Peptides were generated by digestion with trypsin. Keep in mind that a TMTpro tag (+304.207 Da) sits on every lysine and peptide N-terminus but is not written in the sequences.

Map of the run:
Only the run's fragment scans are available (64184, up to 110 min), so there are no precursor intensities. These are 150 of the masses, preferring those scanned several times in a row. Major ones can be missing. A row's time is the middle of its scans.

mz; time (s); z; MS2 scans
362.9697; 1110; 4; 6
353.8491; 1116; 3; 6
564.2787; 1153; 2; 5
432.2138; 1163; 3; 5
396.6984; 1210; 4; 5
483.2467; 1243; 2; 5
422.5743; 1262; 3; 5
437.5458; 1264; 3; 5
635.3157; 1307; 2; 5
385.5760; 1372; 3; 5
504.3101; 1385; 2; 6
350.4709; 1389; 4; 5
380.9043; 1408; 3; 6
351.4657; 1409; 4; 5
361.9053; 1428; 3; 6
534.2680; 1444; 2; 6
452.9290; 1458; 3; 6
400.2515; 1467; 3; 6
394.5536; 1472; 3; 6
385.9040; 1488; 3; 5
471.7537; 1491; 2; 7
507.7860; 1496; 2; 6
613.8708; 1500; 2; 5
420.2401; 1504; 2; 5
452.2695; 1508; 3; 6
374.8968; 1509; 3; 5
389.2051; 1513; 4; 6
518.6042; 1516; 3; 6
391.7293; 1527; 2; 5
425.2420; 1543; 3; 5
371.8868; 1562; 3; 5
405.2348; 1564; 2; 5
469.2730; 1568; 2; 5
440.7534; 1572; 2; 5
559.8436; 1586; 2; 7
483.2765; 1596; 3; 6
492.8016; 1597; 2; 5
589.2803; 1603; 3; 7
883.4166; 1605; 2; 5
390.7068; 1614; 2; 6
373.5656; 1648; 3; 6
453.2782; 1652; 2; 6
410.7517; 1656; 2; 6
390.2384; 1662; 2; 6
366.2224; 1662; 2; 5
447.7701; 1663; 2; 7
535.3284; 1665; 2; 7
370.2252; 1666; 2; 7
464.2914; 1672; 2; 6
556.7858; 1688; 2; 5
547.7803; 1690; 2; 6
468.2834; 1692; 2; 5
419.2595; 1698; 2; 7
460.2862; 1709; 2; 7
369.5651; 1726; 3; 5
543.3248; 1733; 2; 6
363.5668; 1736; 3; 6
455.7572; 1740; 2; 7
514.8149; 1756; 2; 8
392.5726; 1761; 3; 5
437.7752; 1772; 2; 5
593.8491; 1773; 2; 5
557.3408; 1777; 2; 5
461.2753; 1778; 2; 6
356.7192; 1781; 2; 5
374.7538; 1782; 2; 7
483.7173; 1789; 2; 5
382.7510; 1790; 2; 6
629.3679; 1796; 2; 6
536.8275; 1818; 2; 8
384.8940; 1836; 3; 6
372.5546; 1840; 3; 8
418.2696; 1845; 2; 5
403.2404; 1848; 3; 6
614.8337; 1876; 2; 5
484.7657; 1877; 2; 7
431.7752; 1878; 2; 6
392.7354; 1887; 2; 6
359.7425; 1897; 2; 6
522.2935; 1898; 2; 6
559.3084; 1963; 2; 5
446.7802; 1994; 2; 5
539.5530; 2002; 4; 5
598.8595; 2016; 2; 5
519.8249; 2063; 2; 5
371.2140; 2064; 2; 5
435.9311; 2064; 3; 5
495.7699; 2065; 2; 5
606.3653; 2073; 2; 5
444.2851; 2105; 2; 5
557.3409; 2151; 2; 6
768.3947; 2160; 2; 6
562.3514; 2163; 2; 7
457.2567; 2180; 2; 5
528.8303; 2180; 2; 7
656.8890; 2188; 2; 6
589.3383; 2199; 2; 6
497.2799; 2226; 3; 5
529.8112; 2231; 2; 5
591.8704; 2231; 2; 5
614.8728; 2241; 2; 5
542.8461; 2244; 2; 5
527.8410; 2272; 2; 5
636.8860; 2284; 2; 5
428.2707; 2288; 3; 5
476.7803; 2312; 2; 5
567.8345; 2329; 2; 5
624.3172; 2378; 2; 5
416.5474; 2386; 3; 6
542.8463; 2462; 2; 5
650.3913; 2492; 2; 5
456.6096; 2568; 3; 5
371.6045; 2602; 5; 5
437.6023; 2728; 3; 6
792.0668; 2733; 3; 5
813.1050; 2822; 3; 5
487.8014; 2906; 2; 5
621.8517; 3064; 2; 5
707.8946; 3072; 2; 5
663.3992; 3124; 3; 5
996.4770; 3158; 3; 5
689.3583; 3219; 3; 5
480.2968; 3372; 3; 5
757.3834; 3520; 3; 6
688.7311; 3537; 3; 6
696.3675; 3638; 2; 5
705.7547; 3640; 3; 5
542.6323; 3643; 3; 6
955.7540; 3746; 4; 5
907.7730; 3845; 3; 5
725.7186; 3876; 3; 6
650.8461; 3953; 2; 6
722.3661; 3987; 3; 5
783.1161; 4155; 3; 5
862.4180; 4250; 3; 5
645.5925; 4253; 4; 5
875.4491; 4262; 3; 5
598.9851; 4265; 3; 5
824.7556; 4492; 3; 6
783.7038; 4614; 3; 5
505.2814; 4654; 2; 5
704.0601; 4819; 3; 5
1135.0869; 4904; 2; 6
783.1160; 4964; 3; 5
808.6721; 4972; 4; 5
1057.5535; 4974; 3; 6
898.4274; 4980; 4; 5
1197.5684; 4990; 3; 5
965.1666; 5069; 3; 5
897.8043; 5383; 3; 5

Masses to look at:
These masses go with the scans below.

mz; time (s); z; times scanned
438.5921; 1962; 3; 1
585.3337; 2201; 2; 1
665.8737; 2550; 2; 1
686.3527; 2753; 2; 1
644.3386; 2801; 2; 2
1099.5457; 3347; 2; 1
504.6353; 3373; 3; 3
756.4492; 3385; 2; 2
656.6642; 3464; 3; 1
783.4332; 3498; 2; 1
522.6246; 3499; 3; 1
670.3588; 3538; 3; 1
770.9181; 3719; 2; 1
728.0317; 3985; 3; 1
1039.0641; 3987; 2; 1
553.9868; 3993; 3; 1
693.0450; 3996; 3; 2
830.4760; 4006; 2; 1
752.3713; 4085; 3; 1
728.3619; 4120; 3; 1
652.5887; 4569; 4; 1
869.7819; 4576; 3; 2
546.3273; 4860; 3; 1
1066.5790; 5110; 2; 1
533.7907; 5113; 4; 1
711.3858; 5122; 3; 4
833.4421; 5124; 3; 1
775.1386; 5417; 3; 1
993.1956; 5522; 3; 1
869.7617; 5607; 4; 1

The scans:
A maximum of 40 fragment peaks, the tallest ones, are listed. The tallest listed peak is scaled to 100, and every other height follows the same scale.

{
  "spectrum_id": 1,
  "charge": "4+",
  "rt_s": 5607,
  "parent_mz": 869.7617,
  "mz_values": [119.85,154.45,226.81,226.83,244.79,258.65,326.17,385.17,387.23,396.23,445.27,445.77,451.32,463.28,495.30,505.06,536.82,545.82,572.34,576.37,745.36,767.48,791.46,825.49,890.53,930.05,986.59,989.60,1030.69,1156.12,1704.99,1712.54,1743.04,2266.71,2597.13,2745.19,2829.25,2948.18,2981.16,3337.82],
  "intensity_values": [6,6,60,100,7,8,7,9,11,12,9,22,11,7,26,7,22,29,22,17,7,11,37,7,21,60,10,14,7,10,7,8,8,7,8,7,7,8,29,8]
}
Leading candidate: SAISQVVTAETLLPIDLGMTTFKK
Estimated probability: 0.90
Competing matches: none
Peak annotations: PID internal 326.17, b2-18 445.27, y1 451.32, b2 463.28, b3 576.37, y8^2+ 767.48, b5 791.46, b6 890.53, y11^2+ 930.05, y12^2+ 986.59, b7 989.60, y3 1030.69

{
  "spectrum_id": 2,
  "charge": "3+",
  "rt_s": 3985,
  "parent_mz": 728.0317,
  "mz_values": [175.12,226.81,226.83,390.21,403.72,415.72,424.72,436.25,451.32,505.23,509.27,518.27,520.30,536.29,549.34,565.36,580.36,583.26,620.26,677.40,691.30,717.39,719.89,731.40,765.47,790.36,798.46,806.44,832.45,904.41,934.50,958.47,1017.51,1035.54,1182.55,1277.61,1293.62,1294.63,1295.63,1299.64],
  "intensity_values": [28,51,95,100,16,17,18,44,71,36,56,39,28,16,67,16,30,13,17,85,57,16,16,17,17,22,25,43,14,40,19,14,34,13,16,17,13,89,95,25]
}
Leading candidate: MIQEQTMLNVADNSGAR
Estimated probability: 0.95
Competing matches: none
Peak annotations: y1 175.12, y4 390.21, b1 436.25, b2 549.34, b3 677.40, b4 806.44, b5 934.50, b6 1035.54

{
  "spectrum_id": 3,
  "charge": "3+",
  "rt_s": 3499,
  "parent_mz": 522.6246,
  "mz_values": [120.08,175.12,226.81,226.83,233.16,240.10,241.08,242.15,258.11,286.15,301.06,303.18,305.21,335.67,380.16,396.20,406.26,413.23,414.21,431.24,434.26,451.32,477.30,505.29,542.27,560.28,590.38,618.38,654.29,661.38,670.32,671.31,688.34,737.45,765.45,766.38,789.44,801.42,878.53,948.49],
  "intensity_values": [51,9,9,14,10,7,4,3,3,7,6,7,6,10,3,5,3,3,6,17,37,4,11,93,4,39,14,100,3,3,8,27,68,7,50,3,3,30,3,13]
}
Leading candidate: EAIFIQEQQR
Estimated probability: 0.99
Competing matches: none
Peak annotations: imm(F) 120.08, y1 175.12, QE-18 internal 240.10, IQ internal 242.15, QE internal 258.11, y2-17 286.15, y2 303.18, cleaved tag 305.21, y5-18^2+ 335.67, a1 406.26, y3-18 413.23, y3-17 414.21, y3 431.24, b1 434.26, a2 477.30, b2 505.29, y4-18 542.27, y4 560.28, a3 590.38, b3 618.38, y5-18 670.32, y5-17 671.31, y5 688.34, a4 737.45, b4 765.45, y6 801.42, b5 878.53, y7 948.49

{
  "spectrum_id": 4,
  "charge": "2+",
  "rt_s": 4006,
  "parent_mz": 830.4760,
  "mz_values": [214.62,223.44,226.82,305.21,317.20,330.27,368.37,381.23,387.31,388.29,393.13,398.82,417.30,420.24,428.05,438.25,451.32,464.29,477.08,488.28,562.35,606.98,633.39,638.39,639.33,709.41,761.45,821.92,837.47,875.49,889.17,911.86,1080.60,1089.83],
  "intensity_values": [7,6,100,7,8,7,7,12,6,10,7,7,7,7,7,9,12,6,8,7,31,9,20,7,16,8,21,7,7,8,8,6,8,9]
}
Leading candidate: YGIAEIEEK
Estimated probability: 0.95
Competing matches: none
Peak annotations: cleaved tag 305.21, y1 451.32, y2-18 562.35, b3 638.39, b4 709.41, b7 1080.60

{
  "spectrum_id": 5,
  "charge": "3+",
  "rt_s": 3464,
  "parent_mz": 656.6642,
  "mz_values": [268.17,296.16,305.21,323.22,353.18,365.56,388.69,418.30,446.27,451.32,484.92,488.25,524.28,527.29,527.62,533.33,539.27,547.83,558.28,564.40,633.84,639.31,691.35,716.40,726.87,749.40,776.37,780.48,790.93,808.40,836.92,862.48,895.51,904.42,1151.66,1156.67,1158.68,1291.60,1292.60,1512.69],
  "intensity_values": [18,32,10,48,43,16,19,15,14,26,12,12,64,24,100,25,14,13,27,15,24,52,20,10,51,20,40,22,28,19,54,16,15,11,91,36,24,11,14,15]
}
Leading candidate: EAIGYAD(-h2o)SVHDYVSR
Estimated probability: 0.15
Competing matches: EAIGYADS(-h2o)VHDYVSR [0.15]; E(-h2o)AIGYADSVHDYVSR [0.10]; other [0.60]
Peak annotations for the first candidate: cleaved tag 305.21, y6^2+ 388.69, y4 524.28, y5 639.31, y6 776.37

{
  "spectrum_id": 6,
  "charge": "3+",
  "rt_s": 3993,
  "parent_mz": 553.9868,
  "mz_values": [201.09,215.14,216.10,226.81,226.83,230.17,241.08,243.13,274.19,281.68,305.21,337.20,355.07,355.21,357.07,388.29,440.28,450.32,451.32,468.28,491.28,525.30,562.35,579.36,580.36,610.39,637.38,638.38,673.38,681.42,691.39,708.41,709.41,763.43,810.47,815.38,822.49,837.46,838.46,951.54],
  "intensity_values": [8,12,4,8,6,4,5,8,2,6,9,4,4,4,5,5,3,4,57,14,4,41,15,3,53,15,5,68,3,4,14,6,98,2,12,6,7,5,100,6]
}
Same neutral mass as scan 4, in a different charge state and at about the same time. The peaks in common include that scan's b3, b4 and y1.
Leading candidate: YGIAEIEEK
Estimated probability: 0.99
Competing matches: none
Peak annotations: AE internal 201.09, EI-28 internal 215.14, EI internal 243.13, y2-18^2+ 281.68, cleaved tag 305.21, a1 440.28, y1 451.32, b1 468.28, b2 525.30, y2-18 562.35, y2 580.36, a3 610.39, b3 638.38, a4 681.42, y3-18 691.39, b4 709.41, a5 810.47, y4 822.49, b5 838.46, b6 951.54

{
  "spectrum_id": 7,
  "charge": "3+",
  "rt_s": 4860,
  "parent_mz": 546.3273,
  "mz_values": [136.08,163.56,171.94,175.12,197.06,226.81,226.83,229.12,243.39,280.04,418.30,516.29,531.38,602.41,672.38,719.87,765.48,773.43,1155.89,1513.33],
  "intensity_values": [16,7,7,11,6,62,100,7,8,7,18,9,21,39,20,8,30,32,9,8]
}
Leading candidate: LIAYVTGVQNVR
Estimated probability: 0.99
Competing matches: none
Peak annotations: imm(Y) 136.08, y1 175.12, b1 418.30, y4 516.29, b2 531.38, b3 602.41, y6 672.38, b4 765.48, y7 773.43

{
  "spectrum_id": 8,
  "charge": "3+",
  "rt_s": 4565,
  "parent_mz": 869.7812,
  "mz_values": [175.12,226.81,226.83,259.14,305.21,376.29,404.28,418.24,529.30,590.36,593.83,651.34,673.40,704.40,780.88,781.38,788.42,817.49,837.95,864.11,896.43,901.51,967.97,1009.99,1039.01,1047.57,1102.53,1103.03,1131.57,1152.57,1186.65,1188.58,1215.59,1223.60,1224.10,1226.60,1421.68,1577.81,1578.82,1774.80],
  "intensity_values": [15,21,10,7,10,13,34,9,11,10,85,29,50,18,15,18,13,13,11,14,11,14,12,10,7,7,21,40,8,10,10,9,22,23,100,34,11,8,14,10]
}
Leading candidate: VWNITEGSDDERIDAAIAATR
Estimated probability: 0.99
Competing matches: none
Peak annotations: y1 175.12, y2-17 259.14, cleaved tag 305.21, a1 376.29, b1 404.28, y4 418.24, y10^2+ 529.30, b2 590.36, y11^2+ 593.83, y12^2+ 651.34, y7 673.40, b3 704.40, y15^2+ 780.88, y15^2+ 13C 781.38, y8 788.42, b4 817.49, precursor-17^3+ 864.11, y9 901.51, b14^2+ 967.97, b16^2+ 1039.01, b6 1047.57, y20^2+ 1102.53, y20^2+ 13C 1103.03, y11 1186.65, b10 1421.68

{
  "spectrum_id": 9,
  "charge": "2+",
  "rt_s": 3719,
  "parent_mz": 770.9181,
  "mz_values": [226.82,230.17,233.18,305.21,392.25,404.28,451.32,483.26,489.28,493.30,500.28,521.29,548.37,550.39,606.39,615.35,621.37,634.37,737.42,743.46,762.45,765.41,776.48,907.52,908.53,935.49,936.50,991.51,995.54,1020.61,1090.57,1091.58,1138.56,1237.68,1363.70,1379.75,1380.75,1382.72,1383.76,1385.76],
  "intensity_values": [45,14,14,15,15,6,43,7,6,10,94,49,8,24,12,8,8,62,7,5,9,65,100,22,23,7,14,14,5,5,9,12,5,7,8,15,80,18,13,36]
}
Leading candidate: VSDAFVEAGSVR
Estimated probability: 0.90
Competing matches: none
Peak annotations: cleaved tag 305.21, b1 404.28, y5 489.28, y9 935.49
Likely co-fragmented peptide: SEIMPEVK (2+), giving y1 451.32, b2 521.29, y2 550.39, b3 634.37, b4 765.41, y4 776.48, y5 907.52, b6 991.51, y6 1020.61, b7 1090.57

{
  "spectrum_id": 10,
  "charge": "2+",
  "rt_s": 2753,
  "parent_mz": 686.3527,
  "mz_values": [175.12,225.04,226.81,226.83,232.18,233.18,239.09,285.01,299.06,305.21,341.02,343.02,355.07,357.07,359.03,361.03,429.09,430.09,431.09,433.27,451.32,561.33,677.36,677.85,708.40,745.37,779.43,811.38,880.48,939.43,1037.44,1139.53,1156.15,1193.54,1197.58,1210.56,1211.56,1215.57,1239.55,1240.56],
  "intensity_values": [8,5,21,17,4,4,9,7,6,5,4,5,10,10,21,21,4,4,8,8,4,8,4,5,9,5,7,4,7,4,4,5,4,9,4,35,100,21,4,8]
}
Leading candidate: QQFATMGER
Estimated probability: 0.99
Competing matches: none
Peak annotations: y1 175.12, cleaved tag 305.21, b1 433.27, b2 561.33, precursor-17^2+ 677.85, b3 708.40, b4 779.43, y7 811.38, b5 880.48, y8 939.43, b8 1197.58

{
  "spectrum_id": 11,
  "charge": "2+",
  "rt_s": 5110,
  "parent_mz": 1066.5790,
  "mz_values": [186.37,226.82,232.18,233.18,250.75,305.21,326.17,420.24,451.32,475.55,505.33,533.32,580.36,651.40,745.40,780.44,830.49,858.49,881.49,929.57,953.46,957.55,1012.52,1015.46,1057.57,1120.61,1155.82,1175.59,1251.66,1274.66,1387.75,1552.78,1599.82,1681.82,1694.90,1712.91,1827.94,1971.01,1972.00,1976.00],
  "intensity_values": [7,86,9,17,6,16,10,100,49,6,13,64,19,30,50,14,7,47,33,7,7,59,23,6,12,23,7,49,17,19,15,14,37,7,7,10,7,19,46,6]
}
Leading candidate: DLPDLVYMTEAEK
Estimated probability: 0.99
Competing matches: none
Peak annotations: cleaved tag 305.21, LPD internal 326.17, b1 420.24, y1 451.32, a2 505.33, b2 533.32, y2 580.36, y3 651.40, b4 745.40, y4 780.44, a5 830.49, b5 858.49, y5 881.49, a6 929.57, b6 957.55, y6 1012.52, precursor-18^2+ 1057.57, b7 1120.61, y7 1175.59, b8 1251.66, y8 1274.66, y9 1387.75, b11 1552.78, y11 1599.82, b12 1681.82, y12-18 1694.90, y12 1712.91

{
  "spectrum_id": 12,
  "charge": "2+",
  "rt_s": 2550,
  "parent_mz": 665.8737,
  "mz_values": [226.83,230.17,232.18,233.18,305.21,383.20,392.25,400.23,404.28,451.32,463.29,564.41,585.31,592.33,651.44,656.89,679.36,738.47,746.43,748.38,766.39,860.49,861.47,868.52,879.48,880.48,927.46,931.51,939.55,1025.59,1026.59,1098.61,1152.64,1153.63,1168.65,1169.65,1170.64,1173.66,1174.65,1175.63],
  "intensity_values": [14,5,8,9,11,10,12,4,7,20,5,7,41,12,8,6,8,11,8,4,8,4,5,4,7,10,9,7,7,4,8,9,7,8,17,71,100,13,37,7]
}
Leading candidate: VNIN(deam)GGAPQR
Estimated probability: 0.50
Competing matches: other [0.50]
Peak annotations: cleaved tag 305.21, y3-17 383.20, y3 400.23, b1 404.28, y6 585.31, b4 746.43, b6 860.49, y9 927.46, b7 931.51

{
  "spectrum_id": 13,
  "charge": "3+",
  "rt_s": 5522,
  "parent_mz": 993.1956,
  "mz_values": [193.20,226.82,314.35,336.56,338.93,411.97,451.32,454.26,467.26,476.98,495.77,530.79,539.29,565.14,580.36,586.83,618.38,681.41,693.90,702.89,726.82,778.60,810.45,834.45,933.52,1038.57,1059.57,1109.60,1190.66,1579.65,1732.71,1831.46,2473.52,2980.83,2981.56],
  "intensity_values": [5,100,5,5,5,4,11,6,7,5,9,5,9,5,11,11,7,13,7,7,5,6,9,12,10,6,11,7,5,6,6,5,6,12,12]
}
Leading candidate: ELASEVGSLLTYEATADLETEK
Estimated probability: 0.90
Competing matches: none
Peak annotations: y1 451.32, y2 580.36, b3 618.38, y3 681.41, y4 810.45, b5 834.45, b6 933.52, y6 1038.57, b8-18 1059.57, y7 1109.60, b9 1190.66

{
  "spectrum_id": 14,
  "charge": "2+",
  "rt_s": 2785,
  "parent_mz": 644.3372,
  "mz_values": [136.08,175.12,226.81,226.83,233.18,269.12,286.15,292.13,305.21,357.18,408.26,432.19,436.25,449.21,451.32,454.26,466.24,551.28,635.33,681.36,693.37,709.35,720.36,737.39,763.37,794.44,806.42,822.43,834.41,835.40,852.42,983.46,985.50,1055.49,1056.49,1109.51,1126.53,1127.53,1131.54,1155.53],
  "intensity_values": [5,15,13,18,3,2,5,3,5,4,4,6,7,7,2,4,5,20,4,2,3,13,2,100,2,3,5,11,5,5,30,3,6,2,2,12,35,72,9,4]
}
Leading candidate: MN(deam)GTIYQR
Estimated probability: 0.99
Competing matches: none
Peak annotations: imm(Y) 136.08, y1 175.12, y2-17 286.15, YQ internal 292.13, cleaved tag 305.21, a1 408.26, b1 436.25, y3-17 449.21, y3 466.24, b2 551.28, precursor-18^2+ 635.33, a4 681.36, b4 709.35, y6-17 720.36, y6 737.39, a5 794.44, b5 822.43, y7-18 834.41, y7-17 835.40, y7 852.42, b6 985.50

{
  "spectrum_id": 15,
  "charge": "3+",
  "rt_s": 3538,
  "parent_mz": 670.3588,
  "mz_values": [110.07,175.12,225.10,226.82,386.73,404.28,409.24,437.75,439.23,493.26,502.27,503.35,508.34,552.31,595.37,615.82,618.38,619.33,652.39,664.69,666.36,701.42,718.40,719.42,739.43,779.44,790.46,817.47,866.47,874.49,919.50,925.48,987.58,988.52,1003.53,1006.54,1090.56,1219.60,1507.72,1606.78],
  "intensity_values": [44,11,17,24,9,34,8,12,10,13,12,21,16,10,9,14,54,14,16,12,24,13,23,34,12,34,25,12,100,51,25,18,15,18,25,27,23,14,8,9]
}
Leading candidate: VVDTAESHSLNLTYR
Estimated probability: 0.99
Competing matches: none
Peak annotations: imm(H) 110.07, y1 175.12, SH internal 225.10, b1 404.28, y3 439.23, y8-18^2+ 493.26, y8^2+ 502.27, b2 503.35, y4 552.31, b9^2+ 615.82, b3 618.38, precursor-17^3+ 664.69, y5 666.36, b4-18 701.42, b4 719.42, y6 779.44, b5 790.46, y7 866.47, b6 919.50, b7-18 988.52, y8 1003.53, b7 1006.54, y9 1090.56, y10 1219.60
Likely co-fragmented peptide: QGEVVGIVGESGSGK (3+), giving y2 508.34, y3 595.37, y4 652.39, b4 718.40, y5 739.43, b5 817.47, b6 874.49, b7 987.58

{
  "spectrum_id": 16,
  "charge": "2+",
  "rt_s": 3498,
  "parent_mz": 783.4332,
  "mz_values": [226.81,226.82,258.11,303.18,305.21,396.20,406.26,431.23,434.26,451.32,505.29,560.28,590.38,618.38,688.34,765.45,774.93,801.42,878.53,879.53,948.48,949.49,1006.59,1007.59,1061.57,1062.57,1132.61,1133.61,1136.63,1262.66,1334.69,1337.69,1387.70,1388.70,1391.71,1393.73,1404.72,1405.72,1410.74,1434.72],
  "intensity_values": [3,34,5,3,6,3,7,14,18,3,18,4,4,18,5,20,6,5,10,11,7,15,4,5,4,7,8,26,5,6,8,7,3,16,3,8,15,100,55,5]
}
Same neutral mass as scan 3, in a different charge state and at about the same time. Shared peaks include that scan's b4, b5, y2, y3, y4, y5, y6 and y7.
Leading candidate: EAIFIQEQQR
Estimated probability: 0.99
Competing matches: none
Peak annotations: y2 303.18, cleaved tag 305.21, a1 406.26, y3 431.23, b1 434.26, b2 505.29, y4 560.28, a3 590.38, b3 618.38, y5 688.34, b4 765.45, precursor-17^2+ 774.93, y6 801.42, b5 878.53, b5 13C 879.53, y7 948.48, b6 1006.59, b6 13C 1007.59, y8 1061.57, y9 1132.61

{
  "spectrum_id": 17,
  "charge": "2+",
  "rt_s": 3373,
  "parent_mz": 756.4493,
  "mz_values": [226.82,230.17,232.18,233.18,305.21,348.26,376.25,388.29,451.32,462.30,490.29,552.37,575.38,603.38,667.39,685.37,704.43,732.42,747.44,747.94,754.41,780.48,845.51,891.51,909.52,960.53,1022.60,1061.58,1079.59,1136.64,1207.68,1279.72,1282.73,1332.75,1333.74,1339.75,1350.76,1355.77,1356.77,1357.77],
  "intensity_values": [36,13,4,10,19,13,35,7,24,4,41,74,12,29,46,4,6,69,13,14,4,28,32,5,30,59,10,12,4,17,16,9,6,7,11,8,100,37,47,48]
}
Leading candidate: ANIEIDTK
Estimated probability: 0.99
Competing matches: none
Peak annotations: cleaved tag 305.21, a1 348.26, b1 376.25, y1 451.32, a2 462.30, b2 490.29, y2 552.37, a3 575.38, b3 603.38, y3 667.39, a4 704.43, b4 732.42, precursor-18^2+ 747.44, precursor-17^2+ 747.94, y4 780.48, b5 845.51, y5-18 891.51, y5 909.52, b6 960.53, y6 1022.60, b7 1061.58, y7 1136.64

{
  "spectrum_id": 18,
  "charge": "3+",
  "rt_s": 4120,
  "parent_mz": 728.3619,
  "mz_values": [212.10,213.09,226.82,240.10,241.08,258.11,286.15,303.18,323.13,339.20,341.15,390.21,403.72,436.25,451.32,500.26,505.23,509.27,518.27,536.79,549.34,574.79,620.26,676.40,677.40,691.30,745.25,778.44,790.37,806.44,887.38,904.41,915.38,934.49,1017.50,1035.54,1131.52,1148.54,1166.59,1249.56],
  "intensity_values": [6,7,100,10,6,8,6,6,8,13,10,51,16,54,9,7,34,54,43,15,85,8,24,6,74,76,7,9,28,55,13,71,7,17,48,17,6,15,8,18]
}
Against scan 2, this peptide measures about 0.99 Da heavier. Recurring here: scan 2's b1, b2, b3, b4, b5, b6 and y4.
Leading candidate: MIQEQTMLNVADN(deam)SGAR
Estimated probability: 0.99
Competing matches: none
Peak annotations: QE-18 internal 240.10, QE internal 258.11, y3-17 286.15, y3 303.18, y4 390.21, b1 436.25, y5 505.23, b2 549.34, y6 620.26, b3 677.40, y7 691.30, a4 778.44, y8 790.37, b4 806.44, y9-17 887.38, y9 904.41, b5 934.49, y10 1017.50, b6 1035.54, y11 1148.54, b7 1166.59

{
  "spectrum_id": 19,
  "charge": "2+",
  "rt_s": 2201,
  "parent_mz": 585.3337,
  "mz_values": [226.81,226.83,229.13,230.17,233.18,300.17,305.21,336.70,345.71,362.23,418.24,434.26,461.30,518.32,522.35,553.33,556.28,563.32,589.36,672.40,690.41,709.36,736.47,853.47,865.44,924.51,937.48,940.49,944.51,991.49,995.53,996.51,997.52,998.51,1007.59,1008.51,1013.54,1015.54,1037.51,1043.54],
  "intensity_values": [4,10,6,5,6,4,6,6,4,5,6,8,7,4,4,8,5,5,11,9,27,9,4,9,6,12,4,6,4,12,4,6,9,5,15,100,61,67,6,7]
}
Leading candidate: GVGATYAAR
Estimated probability: 0.99
Competing matches: none
Peak annotations: y2-17 229.13, y3-17 300.17, cleaved tag 305.21, b1 362.23, b2 461.30, b3 518.32, b4 589.36, b5-18 672.40, b5 690.41, y7 709.36, b6 853.47, b7 924.51

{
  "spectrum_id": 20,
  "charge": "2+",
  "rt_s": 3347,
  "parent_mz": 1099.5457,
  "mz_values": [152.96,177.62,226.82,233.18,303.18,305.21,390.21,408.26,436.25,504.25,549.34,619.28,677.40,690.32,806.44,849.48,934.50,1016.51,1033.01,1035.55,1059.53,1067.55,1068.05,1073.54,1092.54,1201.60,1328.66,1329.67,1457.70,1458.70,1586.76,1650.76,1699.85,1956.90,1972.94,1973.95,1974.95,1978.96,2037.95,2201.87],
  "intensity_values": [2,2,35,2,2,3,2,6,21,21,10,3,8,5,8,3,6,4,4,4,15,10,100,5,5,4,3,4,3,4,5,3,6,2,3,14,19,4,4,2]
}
Compared with scan 2, the neutral mass is about 16.00 Da heavier. Shared peaks include that scan's b1, b2, b3, b4, b5, b6 and y4.
Leading candidate: MIQEQTM(ox)LNVADNSGAR
Estimated probability: 0.99
Competing matches: none
Peak annotations: y3 303.18, cleaved tag 305.21, y4 390.21, a1 408.26, b1 436.25, y5 504.25, b2 549.34, y6 619.28, b3 677.40, y7 690.32, b4 806.44, b5 934.50, y10 1016.51, b6 1035.55, precursor-64^2+ 1067.55, y14-64 1457.70, y14-64 13C 1458.70

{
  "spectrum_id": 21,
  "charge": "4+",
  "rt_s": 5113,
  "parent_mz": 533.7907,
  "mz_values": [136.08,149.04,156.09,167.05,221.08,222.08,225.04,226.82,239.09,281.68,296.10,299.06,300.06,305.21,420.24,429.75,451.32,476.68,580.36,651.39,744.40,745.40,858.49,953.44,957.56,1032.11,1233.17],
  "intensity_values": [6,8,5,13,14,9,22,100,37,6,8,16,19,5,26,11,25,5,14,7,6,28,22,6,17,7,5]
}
The same neutral mass as scan 11, in a different charge state and at about the same time. Shared peaks include scan 11's b1, b4, b5, b6, y1, y2 and y3.
Leading candidate: DLPDLVYMTEAEK
Estimated probability: 0.99
Competing matches: none
Peak annotations: imm(Y) 136.08, y2-18^2+ 281.68, cleaved tag 305.21, b1 420.24, y1 451.32, y2 580.36, y3 651.39, b4 745.40, b5 858.49, b6 957.56

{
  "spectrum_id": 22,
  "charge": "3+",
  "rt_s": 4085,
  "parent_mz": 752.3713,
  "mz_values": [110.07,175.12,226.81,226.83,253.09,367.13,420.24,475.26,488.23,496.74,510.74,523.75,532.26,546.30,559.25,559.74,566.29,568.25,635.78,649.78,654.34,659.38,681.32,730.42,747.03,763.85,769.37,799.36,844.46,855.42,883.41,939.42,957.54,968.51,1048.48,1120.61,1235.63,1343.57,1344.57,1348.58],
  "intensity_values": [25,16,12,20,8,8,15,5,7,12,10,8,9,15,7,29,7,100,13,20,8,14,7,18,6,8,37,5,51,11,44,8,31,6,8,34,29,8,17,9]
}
Leading candidate: DYADNHDYINALANSVR
Estimated probability: 0.99
Competing matches: none
Peak annotations: imm(H) 110.07, y1 175.12, HD internal 253.09, DNH internal 367.13, b1 420.24, y4 475.26, b6^2+ 510.74, y5 546.30, b7-18^2+ 559.25, b7-17^2+ 559.74, b7^2+ 568.25, b8^2+ 649.78, b3 654.34, y6 659.38, y7 730.42, b4 769.37, y8 844.46, b5 883.41, y9 957.54, y10 1120.61, y11 1235.63

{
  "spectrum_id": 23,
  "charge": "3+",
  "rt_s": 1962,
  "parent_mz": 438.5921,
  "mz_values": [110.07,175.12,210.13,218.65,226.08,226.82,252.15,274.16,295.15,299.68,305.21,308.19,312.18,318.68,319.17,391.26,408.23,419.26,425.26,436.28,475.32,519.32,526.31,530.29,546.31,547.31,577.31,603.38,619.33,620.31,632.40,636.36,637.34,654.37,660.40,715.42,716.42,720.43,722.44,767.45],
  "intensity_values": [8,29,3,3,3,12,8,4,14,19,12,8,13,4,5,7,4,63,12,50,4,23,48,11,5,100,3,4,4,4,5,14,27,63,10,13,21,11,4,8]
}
Leading candidate: NQIQTIHR
Estimated probability: 0.99
Competing matches: none
Peak annotations: imm(H) 110.07, y1 175.12, y2-17 295.15, cleaved tag 305.21, y2 312.18, y5-18^2+ 318.68, y5-17^2+ 319.17, a1 391.26, y3-17 408.23, b1 419.26, y3 425.26, a2 519.32, y4 526.31, b2-17 530.29, b2 547.31, a3 632.40, y5-18 636.36, y5-17 637.34, y5 654.37, b3 660.40, y6 767.45

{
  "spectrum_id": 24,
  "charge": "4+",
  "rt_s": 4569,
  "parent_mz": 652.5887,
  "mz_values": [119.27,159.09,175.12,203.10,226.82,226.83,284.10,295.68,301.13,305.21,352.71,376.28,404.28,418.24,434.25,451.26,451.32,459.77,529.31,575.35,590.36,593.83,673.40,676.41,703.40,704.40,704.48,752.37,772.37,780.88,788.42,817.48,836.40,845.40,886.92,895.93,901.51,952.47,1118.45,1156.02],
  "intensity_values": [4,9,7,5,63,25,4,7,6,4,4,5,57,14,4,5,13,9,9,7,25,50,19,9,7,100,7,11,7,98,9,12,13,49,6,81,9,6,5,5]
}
Same neutral mass as scan 8, in a different charge state and at about the same time. Shared peaks include that scan's y1, y4, y7, y8, y9, y10^2+, y11^2+ and y15^2+.
Leading candidate: VWNITEGSDDERIDAAIAATR
Estimated probability: 0.99
Competing matches: none
Peak annotations: imm(W) 159.09, y1 175.12, WN internal 301.13, cleaved tag 305.21, a1 376.28, b1 404.28, y4 418.24, y9^2+ 451.26, y10^2+ 529.31, b2 590.36, y11^2+ 593.83, y7 673.40, a3 676.41, b3 704.40, y14^2+ 752.37, y15-17^2+ 772.37, y15^2+ 780.88, y8 788.42, b4 817.48, y16-18^2+ 836.40, y16^2+ 845.40, y17-18^2+ 886.92, y17^2+ 895.93, y9 901.51, y18^2+ 952.47

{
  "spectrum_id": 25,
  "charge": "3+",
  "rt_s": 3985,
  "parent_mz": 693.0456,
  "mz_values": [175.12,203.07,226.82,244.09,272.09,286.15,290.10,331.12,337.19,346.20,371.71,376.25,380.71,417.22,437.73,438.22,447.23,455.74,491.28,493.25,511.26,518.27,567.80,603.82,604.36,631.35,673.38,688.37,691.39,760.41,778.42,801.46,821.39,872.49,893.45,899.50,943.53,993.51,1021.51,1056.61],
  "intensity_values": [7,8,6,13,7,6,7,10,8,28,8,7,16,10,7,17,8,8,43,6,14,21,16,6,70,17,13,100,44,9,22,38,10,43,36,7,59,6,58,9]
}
Leading candidate: ADISSDQIAAIGITNQR
Estimated probability: 0.99
Competing matches: none
Peak annotations: y1 175.12, SD internal 203.07, DQ internal 244.09, SSD-18 internal 272.09, y2-17 286.15, SSD internal 290.10, SDQ internal 331.12, b1 376.25, y3 417.22, b2 491.28, y4 518.27, b3 604.36, y5 631.35, b4-18 673.38, y6 688.37, b4 691.39, b5-18 760.41, b5 778.42, y7 801.46, y8 872.49, b6 893.45, y9 943.53, a7 993.51, b7 1021.51, y10 1056.61

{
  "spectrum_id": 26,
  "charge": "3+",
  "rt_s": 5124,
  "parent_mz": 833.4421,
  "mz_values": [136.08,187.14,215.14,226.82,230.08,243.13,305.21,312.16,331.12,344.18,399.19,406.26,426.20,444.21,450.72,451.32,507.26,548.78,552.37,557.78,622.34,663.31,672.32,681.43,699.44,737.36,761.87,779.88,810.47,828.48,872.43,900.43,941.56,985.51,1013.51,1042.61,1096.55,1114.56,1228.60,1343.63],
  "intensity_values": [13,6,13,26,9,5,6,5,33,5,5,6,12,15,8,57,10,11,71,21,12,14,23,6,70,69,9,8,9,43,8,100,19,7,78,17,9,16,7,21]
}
Leading candidate: TTDDYLTNDLTLEFTK
Estimated probability: 0.99
Competing matches: none
Peak annotations: imm(Y) 136.08, LT-28 internal 187.14, LT internal 215.14, ND internal 230.08, LE internal 243.13, cleaved tag 305.21, TND internal 331.12, TLE internal 344.18, b1 406.26, LTND internal 444.21, y1 451.32, y2 552.37, b3 622.34, y3-18 681.43, y3 699.44, b4 737.36, y4-18 810.47, y4 828.48, a5 872.43, b5 900.43, y5 941.56, a6 985.51, b6 1013.51, y6 1042.61, b7-18 1096.55, b7 1114.56, b8 1228.60, b9 1343.63

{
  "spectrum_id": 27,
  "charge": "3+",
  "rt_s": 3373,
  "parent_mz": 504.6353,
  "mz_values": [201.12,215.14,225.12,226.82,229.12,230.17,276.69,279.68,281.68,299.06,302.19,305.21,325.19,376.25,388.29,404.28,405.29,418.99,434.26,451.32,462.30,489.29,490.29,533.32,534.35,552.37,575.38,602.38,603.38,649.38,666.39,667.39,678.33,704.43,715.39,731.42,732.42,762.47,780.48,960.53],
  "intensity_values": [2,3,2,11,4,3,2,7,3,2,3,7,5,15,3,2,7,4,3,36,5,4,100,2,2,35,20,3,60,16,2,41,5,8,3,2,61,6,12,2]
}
The same neutral mass as scan 17, in a different charge state and at about the same time. Shared peaks include that scan's b2, b3, b4, b6, y1, y2, y3 and y4.
Leading candidate: ANIEIDTK
Estimated probability: 0.99
Competing matches: none
Peak annotations: ID-28 internal 201.12, ID internal 229.12, y2^2+ 276.69, cleaved tag 305.21, y3-18^2+ 325.19, b1 376.25, y1 451.32, a2 462.30, b2 490.29, y2-18 534.35, y2 552.37, a3 575.38, b3 603.38, y3-18 649.38, y3 667.39, a4 704.43, b4-17 715.39, b4 732.42, y4-18 762.47, y4 780.48, b6 960.53

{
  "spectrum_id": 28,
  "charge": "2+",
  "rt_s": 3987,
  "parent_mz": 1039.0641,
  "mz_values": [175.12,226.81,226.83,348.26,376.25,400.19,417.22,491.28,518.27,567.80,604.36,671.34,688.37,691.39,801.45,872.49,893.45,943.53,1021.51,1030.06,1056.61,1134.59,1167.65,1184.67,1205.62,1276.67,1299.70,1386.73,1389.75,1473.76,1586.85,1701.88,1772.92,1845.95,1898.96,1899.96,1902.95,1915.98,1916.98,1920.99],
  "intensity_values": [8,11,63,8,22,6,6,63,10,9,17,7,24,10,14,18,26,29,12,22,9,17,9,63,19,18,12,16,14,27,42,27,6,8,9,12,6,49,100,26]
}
Same neutral mass as scan 25, at another charge and at about the same time. Shared peaks include scan 25's y1, y3, y4, y6, y7, y8, y9 and y10.
Leading candidate: ADISSDQIAAIGITNQR
Estimated probability: 0.99
Competing matches: none
Peak annotations: y1 175.12, a1 348.26, b1 376.25, y3-17 400.19, y3 417.22, b2 491.28, y4 518.27, b3 604.36, y6-17 671.34, y6 688.37, b4 691.39, y7 801.45, y8 872.49, b6 893.45, y9 943.53, b7 1021.51, precursor-18^2+ 1030.06, y10 1056.61, b8 1134.59, y11-17 1167.65, y11 1184.67, b9 1205.62, b10 1276.67, y12 1299.70, y13 1386.73, b11 1389.75, y14 1473.76, y15 1586.85, y16 1701.88

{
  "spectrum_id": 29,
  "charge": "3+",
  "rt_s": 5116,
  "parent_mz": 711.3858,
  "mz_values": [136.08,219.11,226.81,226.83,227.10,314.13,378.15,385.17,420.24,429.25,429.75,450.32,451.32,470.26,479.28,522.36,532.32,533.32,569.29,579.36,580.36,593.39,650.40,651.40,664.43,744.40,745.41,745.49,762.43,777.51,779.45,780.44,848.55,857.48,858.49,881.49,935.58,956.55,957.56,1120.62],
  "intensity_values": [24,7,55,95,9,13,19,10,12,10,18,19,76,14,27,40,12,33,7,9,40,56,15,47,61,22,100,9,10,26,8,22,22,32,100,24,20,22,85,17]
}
The same neutral mass as scan 21, at another charge and at about the same time. Shared peaks include that scan's b1, b4, b5, b6, y1, y2 and y3.
Leading candidate: DLPDLVYMTEAEK
Estimated probability: 0.99
Competing matches: none
Peak annotations: imm(Y) 136.08, b1 420.24, y1 451.32, b2 533.32, y2 580.36, y3 651.40, b4 745.41, y4-18 762.43, y4 780.44, b5 858.49, y5 881.49, b6 957.56, b7 1120.62

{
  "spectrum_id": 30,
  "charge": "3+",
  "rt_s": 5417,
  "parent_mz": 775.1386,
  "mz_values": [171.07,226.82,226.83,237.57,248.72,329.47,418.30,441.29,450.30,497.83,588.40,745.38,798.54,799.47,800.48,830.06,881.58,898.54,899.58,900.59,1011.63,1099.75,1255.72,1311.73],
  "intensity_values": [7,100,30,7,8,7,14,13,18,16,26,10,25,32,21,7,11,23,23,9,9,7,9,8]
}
Leading candidate: ILGPITIGDGALVGANAVVIR
Estimated probability: 0.90
Competing matches: none
Peak annotations: b1 418.30, b3 588.40, b5 798.54, y8 799.47, b6-18 881.58, y9 898.54, b6 899.58, y10 1011.63, y14 1311.73

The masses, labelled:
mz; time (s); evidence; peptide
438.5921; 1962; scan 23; NQIQTIHR
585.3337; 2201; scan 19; GVGATYAAR
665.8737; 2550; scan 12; VNIN(deam)GGAPQR (uncertain)
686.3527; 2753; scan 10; QQFATMGER
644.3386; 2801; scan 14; MN(deam)GTIYQR
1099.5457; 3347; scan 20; MIQEQTM(ox)LNVADNSGAR
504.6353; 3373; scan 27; ANIEIDTK
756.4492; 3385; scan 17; ANIEIDTK
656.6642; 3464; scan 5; EAIGYAD(-h2o)SVHDYVSR (only a guess)
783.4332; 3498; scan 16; EAIFIQEQQR
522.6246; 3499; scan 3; EAIFIQEQQR
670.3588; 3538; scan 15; VVDTAESHSLNLTYR
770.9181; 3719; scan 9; VSDAFVEAGSVR
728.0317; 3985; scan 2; MIQEQTMLNVADNSGAR
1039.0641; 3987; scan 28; ADISSDQIAAIGITNQR
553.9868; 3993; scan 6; YGIAEIEEK
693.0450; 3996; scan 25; ADISSDQIAAIGITNQR
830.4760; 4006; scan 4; YGIAEIEEK
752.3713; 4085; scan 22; DYADNHDYINALANSVR
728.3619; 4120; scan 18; MIQEQTMLNVADN(deam)SGAR
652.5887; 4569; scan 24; VWNITEGSDDERIDAAIAATR
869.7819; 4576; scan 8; VWNITEGSDDERIDAAIAATR
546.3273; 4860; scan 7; LIAYVTGVQNVR
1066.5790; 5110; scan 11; DLPDLVYMTEAEK
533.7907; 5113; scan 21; DLPDLVYMTEAEK
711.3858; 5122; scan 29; DLPDLVYMTEAEK
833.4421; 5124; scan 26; TTDDYLTNDLTLEFTK
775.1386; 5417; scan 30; ILGPITIGDGALVGANAVVIR
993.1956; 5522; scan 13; ELASEVGSLLTYEATADLETEK
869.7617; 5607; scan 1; SAISQVVTAETLLPIDLGMTTFKK